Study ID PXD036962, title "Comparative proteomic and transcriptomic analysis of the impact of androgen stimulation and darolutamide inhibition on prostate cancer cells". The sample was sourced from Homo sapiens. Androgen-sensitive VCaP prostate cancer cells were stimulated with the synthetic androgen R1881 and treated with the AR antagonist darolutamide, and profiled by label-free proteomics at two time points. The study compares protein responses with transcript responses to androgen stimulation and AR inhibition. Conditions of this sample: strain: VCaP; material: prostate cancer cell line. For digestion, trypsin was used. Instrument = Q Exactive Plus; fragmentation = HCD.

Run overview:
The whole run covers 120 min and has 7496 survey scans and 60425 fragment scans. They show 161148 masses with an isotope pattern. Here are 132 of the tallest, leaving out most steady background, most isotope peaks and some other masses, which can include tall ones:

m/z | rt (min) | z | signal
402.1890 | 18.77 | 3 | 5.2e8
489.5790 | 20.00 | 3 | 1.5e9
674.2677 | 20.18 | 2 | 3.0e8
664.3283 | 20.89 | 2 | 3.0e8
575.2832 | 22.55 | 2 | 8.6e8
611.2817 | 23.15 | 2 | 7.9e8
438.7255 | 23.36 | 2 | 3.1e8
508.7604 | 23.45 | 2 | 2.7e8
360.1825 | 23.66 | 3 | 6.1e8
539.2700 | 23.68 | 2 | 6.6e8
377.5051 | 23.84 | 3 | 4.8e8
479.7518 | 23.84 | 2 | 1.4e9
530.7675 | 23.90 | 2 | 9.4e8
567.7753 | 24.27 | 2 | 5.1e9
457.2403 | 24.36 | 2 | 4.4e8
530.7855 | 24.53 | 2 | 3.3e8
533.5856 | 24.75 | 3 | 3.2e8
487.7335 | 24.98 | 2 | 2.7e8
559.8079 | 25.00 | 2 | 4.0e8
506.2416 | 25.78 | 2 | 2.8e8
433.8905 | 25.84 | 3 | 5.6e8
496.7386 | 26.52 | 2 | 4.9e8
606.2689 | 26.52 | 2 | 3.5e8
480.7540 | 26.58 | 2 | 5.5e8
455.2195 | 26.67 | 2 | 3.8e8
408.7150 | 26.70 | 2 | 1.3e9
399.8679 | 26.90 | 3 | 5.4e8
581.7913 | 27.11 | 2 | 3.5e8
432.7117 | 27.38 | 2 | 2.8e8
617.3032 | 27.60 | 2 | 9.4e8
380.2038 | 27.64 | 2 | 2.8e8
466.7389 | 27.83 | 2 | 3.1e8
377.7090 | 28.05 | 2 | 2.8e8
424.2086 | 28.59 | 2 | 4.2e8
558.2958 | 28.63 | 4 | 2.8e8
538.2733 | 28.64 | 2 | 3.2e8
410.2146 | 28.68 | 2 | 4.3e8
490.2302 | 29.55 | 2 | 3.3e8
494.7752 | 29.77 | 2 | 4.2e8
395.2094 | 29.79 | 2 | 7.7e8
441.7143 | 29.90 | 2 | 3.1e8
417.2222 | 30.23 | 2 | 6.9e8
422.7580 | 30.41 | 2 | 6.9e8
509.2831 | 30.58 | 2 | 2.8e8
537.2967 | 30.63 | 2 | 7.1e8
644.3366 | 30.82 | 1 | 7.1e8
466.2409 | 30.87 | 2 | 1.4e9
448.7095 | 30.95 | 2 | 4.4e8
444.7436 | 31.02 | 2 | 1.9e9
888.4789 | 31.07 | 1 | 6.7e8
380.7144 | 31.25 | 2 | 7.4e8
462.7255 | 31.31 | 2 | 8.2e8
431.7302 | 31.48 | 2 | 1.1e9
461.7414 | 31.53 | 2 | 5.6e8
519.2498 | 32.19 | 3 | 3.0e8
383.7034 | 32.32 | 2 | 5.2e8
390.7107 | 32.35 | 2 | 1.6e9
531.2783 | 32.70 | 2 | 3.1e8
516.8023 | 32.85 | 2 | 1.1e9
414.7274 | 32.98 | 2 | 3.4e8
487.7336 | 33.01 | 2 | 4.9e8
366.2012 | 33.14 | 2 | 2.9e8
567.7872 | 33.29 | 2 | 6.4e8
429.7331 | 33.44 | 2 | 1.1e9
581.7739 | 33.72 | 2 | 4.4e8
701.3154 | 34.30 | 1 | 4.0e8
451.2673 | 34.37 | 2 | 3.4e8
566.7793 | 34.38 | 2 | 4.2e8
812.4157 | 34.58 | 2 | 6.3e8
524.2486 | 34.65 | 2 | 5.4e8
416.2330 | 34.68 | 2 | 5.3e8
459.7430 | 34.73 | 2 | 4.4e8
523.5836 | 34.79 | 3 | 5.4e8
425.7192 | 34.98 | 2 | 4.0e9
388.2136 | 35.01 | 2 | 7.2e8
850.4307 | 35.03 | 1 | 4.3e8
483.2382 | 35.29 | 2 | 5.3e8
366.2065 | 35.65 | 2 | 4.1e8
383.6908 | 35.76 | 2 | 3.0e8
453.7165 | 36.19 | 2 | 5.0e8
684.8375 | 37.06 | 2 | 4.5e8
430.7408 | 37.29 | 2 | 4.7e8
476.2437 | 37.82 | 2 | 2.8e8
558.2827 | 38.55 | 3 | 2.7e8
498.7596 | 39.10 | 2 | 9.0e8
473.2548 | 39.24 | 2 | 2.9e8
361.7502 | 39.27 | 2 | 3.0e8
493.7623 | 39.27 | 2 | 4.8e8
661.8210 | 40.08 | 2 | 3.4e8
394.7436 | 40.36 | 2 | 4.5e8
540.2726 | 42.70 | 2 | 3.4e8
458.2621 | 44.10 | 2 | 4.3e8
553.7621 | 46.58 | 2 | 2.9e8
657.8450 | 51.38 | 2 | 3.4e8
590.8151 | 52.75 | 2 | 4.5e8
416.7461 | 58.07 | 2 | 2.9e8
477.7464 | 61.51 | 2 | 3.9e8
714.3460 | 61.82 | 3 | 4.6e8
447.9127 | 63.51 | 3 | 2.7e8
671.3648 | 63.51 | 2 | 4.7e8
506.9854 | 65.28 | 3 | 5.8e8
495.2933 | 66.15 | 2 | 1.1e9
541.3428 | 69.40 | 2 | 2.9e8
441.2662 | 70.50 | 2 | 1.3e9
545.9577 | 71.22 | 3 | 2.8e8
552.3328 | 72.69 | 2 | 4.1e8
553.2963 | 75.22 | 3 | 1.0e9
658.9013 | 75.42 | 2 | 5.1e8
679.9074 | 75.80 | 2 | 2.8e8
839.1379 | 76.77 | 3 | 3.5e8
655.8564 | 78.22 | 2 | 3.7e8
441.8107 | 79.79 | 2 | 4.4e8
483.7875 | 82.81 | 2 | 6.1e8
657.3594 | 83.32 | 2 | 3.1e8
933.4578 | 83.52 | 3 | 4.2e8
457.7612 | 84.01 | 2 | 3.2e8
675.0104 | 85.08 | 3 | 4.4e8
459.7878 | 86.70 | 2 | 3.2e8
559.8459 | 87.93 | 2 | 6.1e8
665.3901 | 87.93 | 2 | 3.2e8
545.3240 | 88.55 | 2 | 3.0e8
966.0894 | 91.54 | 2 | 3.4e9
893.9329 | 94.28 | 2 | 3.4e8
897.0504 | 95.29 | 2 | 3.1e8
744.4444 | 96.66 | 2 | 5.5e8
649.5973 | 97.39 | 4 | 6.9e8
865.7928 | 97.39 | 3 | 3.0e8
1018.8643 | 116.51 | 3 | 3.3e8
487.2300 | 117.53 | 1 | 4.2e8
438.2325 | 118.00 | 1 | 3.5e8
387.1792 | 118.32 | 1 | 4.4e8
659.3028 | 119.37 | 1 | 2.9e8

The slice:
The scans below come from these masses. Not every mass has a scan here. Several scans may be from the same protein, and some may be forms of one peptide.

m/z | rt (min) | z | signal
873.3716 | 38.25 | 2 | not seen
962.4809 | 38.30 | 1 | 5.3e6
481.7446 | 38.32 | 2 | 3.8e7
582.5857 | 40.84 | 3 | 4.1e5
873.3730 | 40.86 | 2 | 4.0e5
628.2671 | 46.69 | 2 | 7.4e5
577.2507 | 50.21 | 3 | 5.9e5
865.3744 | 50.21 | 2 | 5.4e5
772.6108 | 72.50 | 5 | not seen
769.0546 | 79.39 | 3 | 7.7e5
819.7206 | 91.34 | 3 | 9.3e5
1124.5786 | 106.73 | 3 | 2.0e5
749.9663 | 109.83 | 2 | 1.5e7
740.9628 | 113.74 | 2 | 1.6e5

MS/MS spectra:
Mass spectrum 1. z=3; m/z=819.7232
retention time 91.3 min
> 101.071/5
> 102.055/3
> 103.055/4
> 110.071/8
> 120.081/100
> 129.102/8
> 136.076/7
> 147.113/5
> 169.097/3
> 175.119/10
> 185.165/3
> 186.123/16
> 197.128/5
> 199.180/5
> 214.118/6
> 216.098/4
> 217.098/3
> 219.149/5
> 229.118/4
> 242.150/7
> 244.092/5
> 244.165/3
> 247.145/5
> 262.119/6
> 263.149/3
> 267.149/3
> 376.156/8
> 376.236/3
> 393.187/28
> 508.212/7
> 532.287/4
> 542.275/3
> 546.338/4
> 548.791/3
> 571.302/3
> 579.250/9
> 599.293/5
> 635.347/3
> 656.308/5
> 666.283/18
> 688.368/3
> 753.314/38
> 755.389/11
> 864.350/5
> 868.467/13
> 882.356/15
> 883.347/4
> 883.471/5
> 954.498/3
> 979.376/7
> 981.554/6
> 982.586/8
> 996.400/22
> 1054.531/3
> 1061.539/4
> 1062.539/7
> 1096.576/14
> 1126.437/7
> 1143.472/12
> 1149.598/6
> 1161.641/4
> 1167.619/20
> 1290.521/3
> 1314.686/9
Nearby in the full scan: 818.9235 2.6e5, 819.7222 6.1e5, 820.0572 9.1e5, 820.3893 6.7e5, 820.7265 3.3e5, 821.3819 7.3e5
Assigned peaks: 175.119 -> y(1); 393.187 -> y(2); 508.212 -> y(3); 579.250 -> y(4); 666.283 -> y(5); 753.314 -> y(6); 882.356 -> y(7); 996.400 -> y(8); 1143.472 -> y(9); 214.118 -> b(2); 599.293 -> b(5); 656.308 -> b(6); 755.389 -> b(7); 868.467 -> b(8); 981.554 -> b(9); 1096.576 -> b(10); 548.791 -> b(10)^2+; 1167.619 -> b(11); 1314.686 -> b(12); 376.156 -> y(2)-17; 864.350 -> y(7)-18; 979.376 -> y(8)-17; 1126.437 -> y(9)-17; 1149.598 -> b(11)-18; 186.123 -> a(2); 571.302 -> a(5); 216.098 -> internal NE-28; 229.118 -> internal LD; 244.092 -> internal NE; 262.119 -> internal FN; 102.055 -> Imm-E; 110.071 -> Imm-H; 120.081 -> Imm-F
Peptide call: NVTFHGVLLDAFFNESSADW[Dioxidation]R
Certainty: 0.90
Source protein: Fatty acid synthase (FASN, P49327)

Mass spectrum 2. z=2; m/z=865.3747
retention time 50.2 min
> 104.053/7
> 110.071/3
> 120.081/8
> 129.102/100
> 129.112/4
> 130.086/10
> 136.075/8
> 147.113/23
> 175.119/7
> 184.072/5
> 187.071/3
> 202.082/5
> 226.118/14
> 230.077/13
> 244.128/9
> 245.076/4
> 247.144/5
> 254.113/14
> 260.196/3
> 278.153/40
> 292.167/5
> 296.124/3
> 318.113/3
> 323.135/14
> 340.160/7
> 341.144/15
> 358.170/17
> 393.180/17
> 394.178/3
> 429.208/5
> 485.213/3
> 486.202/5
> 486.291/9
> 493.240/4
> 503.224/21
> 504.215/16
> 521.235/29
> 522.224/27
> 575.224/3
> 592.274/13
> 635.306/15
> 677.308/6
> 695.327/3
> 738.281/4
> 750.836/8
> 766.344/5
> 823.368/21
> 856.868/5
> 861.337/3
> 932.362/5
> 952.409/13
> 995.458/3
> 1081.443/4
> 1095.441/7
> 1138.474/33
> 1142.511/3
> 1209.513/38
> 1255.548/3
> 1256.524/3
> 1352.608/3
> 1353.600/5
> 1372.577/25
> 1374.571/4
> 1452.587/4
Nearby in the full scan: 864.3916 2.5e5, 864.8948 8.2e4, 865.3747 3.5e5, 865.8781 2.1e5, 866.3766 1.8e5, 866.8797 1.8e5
Assigned peaks: 147.113 -> y(1); 278.153 -> y(2); 393.180 -> y(3); 522.224 -> y(4); 635.306 -> y(5); 766.344 -> y(6); 823.368 -> y(7); 952.409 -> y(8); 1081.443 -> y(9); 1138.474 -> y(10); 1209.513 -> y(11); 1372.577 -> y(12); 750.836 -> y(13)^2+; 230.077 -> b(2); 358.170 -> b(3); 521.235 -> b(4); 592.274 -> b(5); 1095.441 -> b(10); 1452.587 -> b(13); 129.102 -> y(1)-18; 130.086 -> y(1)-17; 504.215 -> y(4)-18; 340.160 -> b(3)-18; 341.144 -> b(3)-17; 503.224 -> b(4)-18; 202.082 -> a(2); 493.240 -> a(4); 187.071 -> internal GE; 244.128 -> internal DK; 245.076 -> internal ED; 292.167 -> internal KY; 318.113 -> internal EGM; 104.053 -> Imm-M; 136.075 -> Imm-Y
Peptide call: NDKYAGEEGMIEDMK
Certainty: 0.99
Source protein: Protein polybromo-1 (PBRM1, Q86U86)

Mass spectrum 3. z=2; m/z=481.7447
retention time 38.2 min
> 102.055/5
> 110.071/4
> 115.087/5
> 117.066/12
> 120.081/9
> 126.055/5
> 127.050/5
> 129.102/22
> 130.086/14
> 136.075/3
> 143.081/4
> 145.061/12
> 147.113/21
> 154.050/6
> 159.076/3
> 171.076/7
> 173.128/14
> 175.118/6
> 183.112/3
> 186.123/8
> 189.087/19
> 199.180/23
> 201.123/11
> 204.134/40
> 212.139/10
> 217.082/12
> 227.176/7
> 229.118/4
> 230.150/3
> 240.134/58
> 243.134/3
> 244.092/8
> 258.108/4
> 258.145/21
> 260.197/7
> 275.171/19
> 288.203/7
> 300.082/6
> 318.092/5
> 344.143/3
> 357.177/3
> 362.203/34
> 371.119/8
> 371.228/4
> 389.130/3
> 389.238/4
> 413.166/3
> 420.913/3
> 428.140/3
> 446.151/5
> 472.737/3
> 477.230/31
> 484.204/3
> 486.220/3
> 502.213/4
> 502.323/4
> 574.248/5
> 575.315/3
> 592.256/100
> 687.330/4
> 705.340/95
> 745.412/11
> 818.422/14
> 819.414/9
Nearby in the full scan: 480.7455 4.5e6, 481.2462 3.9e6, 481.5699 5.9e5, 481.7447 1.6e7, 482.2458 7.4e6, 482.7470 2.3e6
Assigned peaks: 147.113 -> y(1); 204.134 -> y(2); 275.171 -> y(3); 362.203 -> y(4); 477.230 -> y(5); 592.256 -> y(6); 705.340 -> y(7); 818.422 -> y(8); 145.061 -> b(2); 258.145 -> b(3); 371.228 -> b(4); 129.102 -> y(1)-18; 130.086 -> y(1)-17; 186.123 -> y(2)-18; 574.248 -> y(6)-18; 687.330 -> y(7)-18; 127.050 -> b(2)-18; 240.134 -> b(3)-18; 117.066 -> a(2); 230.150 -> a(3); 472.737 -> p-18^2+; 159.076 -> internal SA; 173.128 -> internal SL-28; 183.112 -> internal SL-18; 199.180 -> internal LL-28; 201.123 -> internal SL; 227.176 -> internal LL; 229.118 -> internal LD; 300.082 -> internal DDS-18; 318.092 -> internal DDS; 344.143 -> internal LDD; 389.130 -> internal DDSA
Peptide call: GSLLDDSAGK
Certainty: 0.99
Source protein: Androgen receptor (AR, P10275)

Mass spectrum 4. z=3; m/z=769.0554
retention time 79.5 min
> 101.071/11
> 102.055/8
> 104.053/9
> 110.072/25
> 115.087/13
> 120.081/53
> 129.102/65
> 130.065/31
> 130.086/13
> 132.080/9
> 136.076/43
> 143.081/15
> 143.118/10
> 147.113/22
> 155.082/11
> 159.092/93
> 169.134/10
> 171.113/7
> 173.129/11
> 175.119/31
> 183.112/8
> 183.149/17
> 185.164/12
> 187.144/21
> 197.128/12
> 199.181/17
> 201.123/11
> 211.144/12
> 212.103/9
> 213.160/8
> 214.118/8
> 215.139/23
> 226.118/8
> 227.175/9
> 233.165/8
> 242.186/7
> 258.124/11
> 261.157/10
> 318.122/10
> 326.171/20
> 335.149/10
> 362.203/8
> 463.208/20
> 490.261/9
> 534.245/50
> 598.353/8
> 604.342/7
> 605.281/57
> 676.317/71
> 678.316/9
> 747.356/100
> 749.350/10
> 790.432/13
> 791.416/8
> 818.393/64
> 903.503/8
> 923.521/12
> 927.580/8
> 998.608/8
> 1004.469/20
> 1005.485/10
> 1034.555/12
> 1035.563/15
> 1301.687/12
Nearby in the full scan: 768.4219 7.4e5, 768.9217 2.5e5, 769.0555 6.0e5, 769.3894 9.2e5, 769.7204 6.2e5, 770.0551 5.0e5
Assigned peaks: 175.119 -> y(1); 335.149 -> y(2); 463.208 -> y(3); 534.245 -> y(4); 605.281 -> y(5); 676.317 -> y(6); 747.356 -> y(7); 818.393 -> y(8); 1004.469 -> y(9); 242.186 -> b(2); 598.353 -> b(5); 923.521 -> b(8); 318.122 -> y(2)-17; 169.134 -> b(3)-18^2+; 115.087 -> internal AA-28; 143.081 -> internal AA; 183.149 -> internal PL-28; 211.144 -> internal PL; 212.103 -> internal NP; 214.118 -> internal AAA; 258.124 -> internal AW; 326.171 -> internal PLD; 101.071 -> Imm-Q; 102.055 -> Imm-E; 136.076 -> Imm-Y; 159.092 -> Imm-W
Peptide call: IKLENPLDYGSAWAAAAAQC[Carbamidomethyl]R
Certainty: 0.99
Source protein: Androgen receptor (AR, P10275)

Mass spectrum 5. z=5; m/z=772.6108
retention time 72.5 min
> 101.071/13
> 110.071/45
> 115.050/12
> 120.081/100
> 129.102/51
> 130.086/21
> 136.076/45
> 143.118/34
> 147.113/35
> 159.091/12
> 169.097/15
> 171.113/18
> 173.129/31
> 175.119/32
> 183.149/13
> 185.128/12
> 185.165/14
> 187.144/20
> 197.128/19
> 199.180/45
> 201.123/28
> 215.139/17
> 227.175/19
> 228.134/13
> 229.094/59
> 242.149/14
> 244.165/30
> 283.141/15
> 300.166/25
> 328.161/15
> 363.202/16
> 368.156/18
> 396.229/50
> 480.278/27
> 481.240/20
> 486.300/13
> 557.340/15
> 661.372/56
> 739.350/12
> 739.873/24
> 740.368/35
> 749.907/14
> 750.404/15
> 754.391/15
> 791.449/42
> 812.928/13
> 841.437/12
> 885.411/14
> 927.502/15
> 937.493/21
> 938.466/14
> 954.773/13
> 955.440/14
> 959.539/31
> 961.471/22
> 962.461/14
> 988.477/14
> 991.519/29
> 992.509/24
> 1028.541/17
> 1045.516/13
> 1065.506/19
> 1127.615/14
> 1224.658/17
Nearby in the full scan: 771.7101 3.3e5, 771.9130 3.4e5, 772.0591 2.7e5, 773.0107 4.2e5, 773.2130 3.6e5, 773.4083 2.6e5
Assigned peaks: 175.119 -> y(1); 486.300 -> y(4); 557.340 -> y(5); 791.449 -> y(7); 396.229 -> y(7)^2+; 959.539 -> y(9); 480.278 -> y(9)^2+; 1127.615 -> y(11); 661.372 -> y(13)^2+; 115.050 -> b(2); 229.094 -> b(3); 328.161 -> b(4); 368.156 -> b(5)-17; 481.240 -> b(6)-17; 885.411 -> b(10)-18; 300.166 -> a(4); 363.202 -> internal PPPA; 101.071 -> Imm-Q; 110.071 -> Imm-H; 120.081 -> Imm-F
Peptide call: GGNVGINSFGFGGSN[Deamidated]VHIILRPNTQPPPAPAPHATLPR
Certainty: 0.10
Could also be: GGNVGINSFGFGGSNVHIILRPN[Deamidated]TQPPPAPAPHATLPR 0.10; GGNVGIN[Deamidated]SFGFGGSNVHIILRPNTQPPPAPAPHATLPR 0.10
The doubt is over which residue is modified.
Source protein: Fatty acid synthase (FASN, P49327), if the peptide is right

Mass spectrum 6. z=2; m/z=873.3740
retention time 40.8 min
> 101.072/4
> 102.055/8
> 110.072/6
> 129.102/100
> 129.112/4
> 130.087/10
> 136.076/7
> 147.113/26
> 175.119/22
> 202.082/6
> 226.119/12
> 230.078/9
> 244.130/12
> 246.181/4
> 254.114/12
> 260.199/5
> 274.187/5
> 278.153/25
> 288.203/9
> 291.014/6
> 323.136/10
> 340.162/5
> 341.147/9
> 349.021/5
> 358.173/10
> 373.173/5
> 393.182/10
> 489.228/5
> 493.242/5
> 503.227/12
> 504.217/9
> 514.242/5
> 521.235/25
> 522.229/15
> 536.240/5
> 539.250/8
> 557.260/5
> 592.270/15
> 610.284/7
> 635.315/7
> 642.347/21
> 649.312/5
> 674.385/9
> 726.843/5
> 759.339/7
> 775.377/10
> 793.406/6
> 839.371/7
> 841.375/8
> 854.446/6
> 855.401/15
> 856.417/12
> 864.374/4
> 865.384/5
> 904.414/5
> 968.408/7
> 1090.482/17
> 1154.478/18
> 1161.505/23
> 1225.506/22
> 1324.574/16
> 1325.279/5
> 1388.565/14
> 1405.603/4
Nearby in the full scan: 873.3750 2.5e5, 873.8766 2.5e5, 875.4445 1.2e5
Relative to scan 2, this peptide measures about 16.00 Da heavier. Shared peaks include scan 2's b(3), b(4), b(5), y(1), y(2), y(3), y(4) and y(5). Moved by the same mass: scan 2's y(7) to 839.371, y(8) to 968.408, y(10) to 1154.478, y(11) to 1225.506, y(12) to 1388.565.
Assigned peaks: 147.113 -> y(1); 278.153 -> y(2); 393.182 -> y(3); 522.229 -> y(4); 635.315 -> y(5); 839.371 -> y(7); 968.408 -> y(8); 1154.478 -> y(10); 1225.506 -> y(11); 1388.565 -> y(12); 230.078 -> b(2); 358.173 -> b(3); 521.235 -> b(4); 592.270 -> b(5); 129.102 -> y(1)-18; 130.087 -> y(1)-17; 904.414 -> y(8)-64; 1161.505 -> y(11)-64; 1324.574 -> y(12)-64; 340.162 -> b(3)-18; 341.147 -> b(3)-17; 503.227 -> b(4)-18; 504.217 -> b(4)-17; 202.082 -> a(2); 493.242 -> a(4); 841.375 -> p-64^2+; 864.374 -> p-18^2+; 102.055 -> Imm-E; 136.076 -> Imm-Y
Peptide call: NDKYAGEEGM[Oxidation]IEDMK
Certainty: 0.99
Source protein: Protein polybromo-1 (PBRM1, Q86U86)

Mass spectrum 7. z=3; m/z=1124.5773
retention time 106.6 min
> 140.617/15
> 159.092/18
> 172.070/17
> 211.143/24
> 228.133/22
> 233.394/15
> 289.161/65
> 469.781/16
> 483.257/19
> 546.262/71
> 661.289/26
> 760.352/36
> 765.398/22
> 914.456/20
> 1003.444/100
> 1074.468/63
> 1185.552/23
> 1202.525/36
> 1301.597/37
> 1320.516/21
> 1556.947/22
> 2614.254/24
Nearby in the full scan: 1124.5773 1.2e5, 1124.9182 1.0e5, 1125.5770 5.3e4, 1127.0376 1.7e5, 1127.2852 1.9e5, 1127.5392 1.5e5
Assigned peaks: 289.161 -> y(2); 546.262 -> y(5); 661.289 -> y(6); 760.352 -> y(7); 1003.444 -> y(10); 1074.468 -> y(11); 1202.525 -> y(12); 1301.597 -> y(13); 172.070 -> b(2); 483.257 -> b(5); 765.398 -> b(7)-17; 211.143 -> internal PL; 228.133 -> internal VQ; 159.092 -> Imm-W
Peptide call: GNTPLWLAANGGHLDVVQLLVQAGADVDAADNR picked at isotope +1
Certainty: 0.55
Could also be: GNTPLWLAAN[Deamidated]GGHLDVVQLLVQAGADVDAADNR 0.35
The 1 Da shift has two readings: isotope or deamidation.
Source protein: Ankyrin repeat domain-containing protein 17 (ANKRD17, O75179)

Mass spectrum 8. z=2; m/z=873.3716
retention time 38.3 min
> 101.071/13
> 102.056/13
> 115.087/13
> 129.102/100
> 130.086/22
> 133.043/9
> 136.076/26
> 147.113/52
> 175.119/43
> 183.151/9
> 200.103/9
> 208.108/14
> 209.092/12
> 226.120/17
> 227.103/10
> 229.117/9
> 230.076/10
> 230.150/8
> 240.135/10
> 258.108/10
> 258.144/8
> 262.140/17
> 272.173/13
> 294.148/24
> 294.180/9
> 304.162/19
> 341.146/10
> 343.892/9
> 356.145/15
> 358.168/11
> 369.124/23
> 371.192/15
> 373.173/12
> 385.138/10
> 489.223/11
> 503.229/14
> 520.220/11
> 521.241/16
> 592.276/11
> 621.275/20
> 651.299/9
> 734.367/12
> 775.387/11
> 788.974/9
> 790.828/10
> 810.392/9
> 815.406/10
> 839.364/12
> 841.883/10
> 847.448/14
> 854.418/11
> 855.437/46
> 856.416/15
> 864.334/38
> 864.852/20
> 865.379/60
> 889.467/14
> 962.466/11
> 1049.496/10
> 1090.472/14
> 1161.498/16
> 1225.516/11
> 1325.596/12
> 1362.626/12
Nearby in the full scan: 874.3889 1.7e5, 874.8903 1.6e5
The same precursor as scan 6, but 3 min earlier. A modification may sit on another residue here, which would move the fragments between the two sites. Recurring here: that scan's b(2), b(3), b(4), b(5), y(1), y(7) and y(11).
Assigned peaks: 147.113 -> y(1); 294.148 -> y(2); 651.299 -> y(5); 839.364 -> y(7); 1225.516 -> y(11); 230.076 -> b(2); 358.168 -> b(3); 521.241 -> b(4); 592.276 -> b(5); 129.102 -> y(1)-18; 130.086 -> y(1)-17; 230.150 -> y(2)-64; 1090.472 -> y(10)-64; 341.146 -> b(3)-17; 503.229 -> b(4)-18; 864.852 -> p-17^2+; 258.108 -> internal AGE; 102.056 -> Imm-E; 136.076 -> Imm-Y
Peptide call: NDKYAGEEGMIEDM[Oxidation]K
Certainty: 0.99
Source protein: Protein polybromo-1 (PBRM1, Q86U86)

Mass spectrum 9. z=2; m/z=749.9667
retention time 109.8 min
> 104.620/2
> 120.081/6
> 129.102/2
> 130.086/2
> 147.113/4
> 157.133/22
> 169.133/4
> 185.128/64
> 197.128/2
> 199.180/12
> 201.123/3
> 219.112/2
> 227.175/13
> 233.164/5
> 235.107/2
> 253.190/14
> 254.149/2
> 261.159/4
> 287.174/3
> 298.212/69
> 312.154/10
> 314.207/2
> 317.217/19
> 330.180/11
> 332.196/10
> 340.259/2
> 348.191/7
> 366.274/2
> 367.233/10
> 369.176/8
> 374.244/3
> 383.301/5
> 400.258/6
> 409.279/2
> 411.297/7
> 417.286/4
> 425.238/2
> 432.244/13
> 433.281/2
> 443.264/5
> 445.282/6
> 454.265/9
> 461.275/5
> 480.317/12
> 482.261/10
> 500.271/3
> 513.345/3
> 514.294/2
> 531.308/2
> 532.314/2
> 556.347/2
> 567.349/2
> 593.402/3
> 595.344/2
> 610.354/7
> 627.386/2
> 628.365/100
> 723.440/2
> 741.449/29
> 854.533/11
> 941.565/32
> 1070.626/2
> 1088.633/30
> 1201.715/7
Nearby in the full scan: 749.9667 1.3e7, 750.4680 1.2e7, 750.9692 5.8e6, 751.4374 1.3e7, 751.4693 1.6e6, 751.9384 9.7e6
Assigned peaks: 147.113 -> y(1); 317.217 -> y(3); 432.244 -> y(4); 531.308 -> y(5); 628.365 -> y(6); 741.449 -> y(7); 854.533 -> y(8); 941.565 -> y(9); 1088.633 -> y(10); 1201.715 -> y(11); 185.128 -> b(2); 298.212 -> b(3); 411.297 -> b(4); 129.102 -> y(1)-18; 130.086 -> y(1)-17; 610.354 -> y(6)-18; 723.440 -> y(7)-18; 1070.626 -> y(10)-18; 627.386 -> b(6)-18; 157.133 -> a(2); 383.301 -> a(4); 169.133 -> internal PV-28; 197.128 -> internal PV; 199.180 -> internal LL-28; 201.123 -> internal SI; 227.175 -> internal LL; 233.164 -> internal LF-28; 235.107 -> internal FS; 261.159 -> internal LF; 312.154 -> internal PVD; 314.207 -> internal SII; 330.180 -> internal LFS-18; 340.259 -> internal LLL; 348.191 -> internal LFS; 369.176 -> internal PVDG; 374.244 -> internal LLF; 425.238 -> internal IPVD; 461.275 -> internal LLFS; 482.261 -> internal PVDGL; 120.081 -> Imm-F
Peptide call: ALLLFSIIPVDGLK
Certainty: 0.99
Source protein: Androgen receptor (AR, P10275)

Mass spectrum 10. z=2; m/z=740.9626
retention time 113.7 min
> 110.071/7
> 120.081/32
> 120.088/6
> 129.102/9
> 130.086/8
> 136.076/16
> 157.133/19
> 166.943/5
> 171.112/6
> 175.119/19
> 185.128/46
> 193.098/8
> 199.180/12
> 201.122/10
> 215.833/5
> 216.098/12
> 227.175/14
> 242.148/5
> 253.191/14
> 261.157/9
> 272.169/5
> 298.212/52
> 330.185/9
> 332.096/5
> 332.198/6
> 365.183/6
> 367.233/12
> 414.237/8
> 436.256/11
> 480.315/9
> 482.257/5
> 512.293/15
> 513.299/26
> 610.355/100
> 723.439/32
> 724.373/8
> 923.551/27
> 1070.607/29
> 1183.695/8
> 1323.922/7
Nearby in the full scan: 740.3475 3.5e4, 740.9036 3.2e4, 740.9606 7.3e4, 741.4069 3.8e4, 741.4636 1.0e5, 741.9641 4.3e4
Relative to scan 9, the neutral mass is about 18.01 Da lighter. The peaks in common include that scan's b(2) and b(3). Shifted by that mass: scan 9's y(4) to 414.237, y(5) to 513.299, y(6) to 610.355, y(7) to 723.439, y(9) to 923.551.
Assigned peaks: 414.237 -> y(4); 513.299 -> y(5); 610.355 -> y(6); 723.439 -> y(7); 923.551 -> y(9); 1070.607 -> y(10); 1183.695 -> y(11); 185.128 -> b(2); 298.212 -> b(3); 129.102 -> y(1)-18; 130.086 -> y(1)-17; 157.133 -> a(2); 171.112 -> internal GL; 199.180 -> internal LL-28; 201.122 -> internal SI; 227.175 -> internal LL; 261.157 -> internal LF; 120.081 -> Imm-F
Peptide call: ALLLFSIIPVD[Dehydrated]GLK
Certainty: 0.85
Source protein: Androgen receptor (AR, P10275)

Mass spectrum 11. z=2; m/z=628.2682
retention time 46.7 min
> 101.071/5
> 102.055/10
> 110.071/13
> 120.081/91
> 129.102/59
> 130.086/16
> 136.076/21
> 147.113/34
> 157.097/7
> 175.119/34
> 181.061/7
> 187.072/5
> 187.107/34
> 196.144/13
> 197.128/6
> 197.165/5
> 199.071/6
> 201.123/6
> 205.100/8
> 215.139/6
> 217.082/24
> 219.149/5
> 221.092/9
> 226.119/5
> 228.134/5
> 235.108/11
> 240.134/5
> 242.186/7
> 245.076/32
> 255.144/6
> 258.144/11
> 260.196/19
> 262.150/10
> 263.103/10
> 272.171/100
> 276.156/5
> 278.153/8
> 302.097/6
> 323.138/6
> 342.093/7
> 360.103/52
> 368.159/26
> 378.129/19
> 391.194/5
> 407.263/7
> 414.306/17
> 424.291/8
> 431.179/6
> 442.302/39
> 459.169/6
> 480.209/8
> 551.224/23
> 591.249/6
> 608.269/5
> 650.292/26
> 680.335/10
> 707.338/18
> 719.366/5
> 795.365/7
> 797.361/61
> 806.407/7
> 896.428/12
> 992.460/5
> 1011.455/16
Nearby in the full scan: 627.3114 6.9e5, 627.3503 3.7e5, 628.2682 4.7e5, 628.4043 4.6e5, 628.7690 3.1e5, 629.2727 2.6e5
Assigned peaks: 175.119 -> y(1); 262.150 -> y(2); 391.194 -> y(3); 551.224 -> y(4); 650.292 -> y(5); 797.361 -> y(6); 896.428 -> y(7); 1011.455 -> y(8); 245.076 -> b(2); 360.103 -> b(3); 459.169 -> b(4); 342.093 -> b(3)-18; 217.082 -> a(2); 431.179 -> a(4); 102.055 -> Imm-E; 120.081 -> Imm-F
Peptide call: DEDVFVC[Carbamidomethyl]ESR
Certainty: 0.99
Source protein: Protein polybromo-1 (PBRM1, Q86U86)
Probably co-isolated: FDDAVVQSDMK, charge 2, m/z 627.79; its peaks: 147.113 -> y(1); 263.103 -> b(2); 278.153 -> y(2); 378.129 -> b(3); 480.209 -> y(4); 608.269 -> y(5); 707.338 -> y(6); 806.407 -> y(7)

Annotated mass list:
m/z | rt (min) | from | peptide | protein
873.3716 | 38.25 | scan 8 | NDKYAGEEGMIEDM[Oxidation]K | PBRM1
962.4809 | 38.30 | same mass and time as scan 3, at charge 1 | GSLLDDSAGK | AR
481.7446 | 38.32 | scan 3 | GSLLDDSAGK | AR
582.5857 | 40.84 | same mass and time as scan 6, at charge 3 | NDKYAGEEGM[Oxidation]IEDMK | PBRM1
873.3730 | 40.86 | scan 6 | NDKYAGEEGM[Oxidation]IEDMK | PBRM1
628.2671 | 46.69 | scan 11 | DEDVFVC[Carbamidomethyl]ESR | PBRM1
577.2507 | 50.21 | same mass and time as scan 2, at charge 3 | NDKYAGEEGMIEDMK | PBRM1
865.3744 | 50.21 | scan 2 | NDKYAGEEGMIEDMK | PBRM1
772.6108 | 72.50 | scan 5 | GGNVGINSFGFGGSN[Deamidated]VHIILRPNTQPPPAPAPHATLPR (only a guess) | FASN, if the peptide is right
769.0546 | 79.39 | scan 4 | IKLENPLDYGSAWAAAAAQC[Carbamidomethyl]R | AR
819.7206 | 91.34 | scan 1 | NVTFHGVLLDAFFNESSADW[Dioxidation]R | FASN
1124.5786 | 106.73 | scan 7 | GNTPLWLAANGGHLDVVQLLVQAGADVDAADNR picked at isotope +1 (uncertain) | ANKRD17
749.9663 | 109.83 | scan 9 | ALLLFSIIPVDGLK | AR
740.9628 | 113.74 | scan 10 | ALLLFSIIPVD[Dehydrated]GLK | AR

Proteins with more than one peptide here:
- Scans 2, 6, 8 and 11: 2 peptides of Protein polybromo-1 (PBRM1, Q86U86). These scans cover residues 577-591 and 1053-1062 of its 1689 residues.
- Scans 3, 4, 9 and 10: 3 peptides of Androgen receptor (AR, P10275). These scans cover residues 292-301, 387-407 and 810-823 of its 920 residues.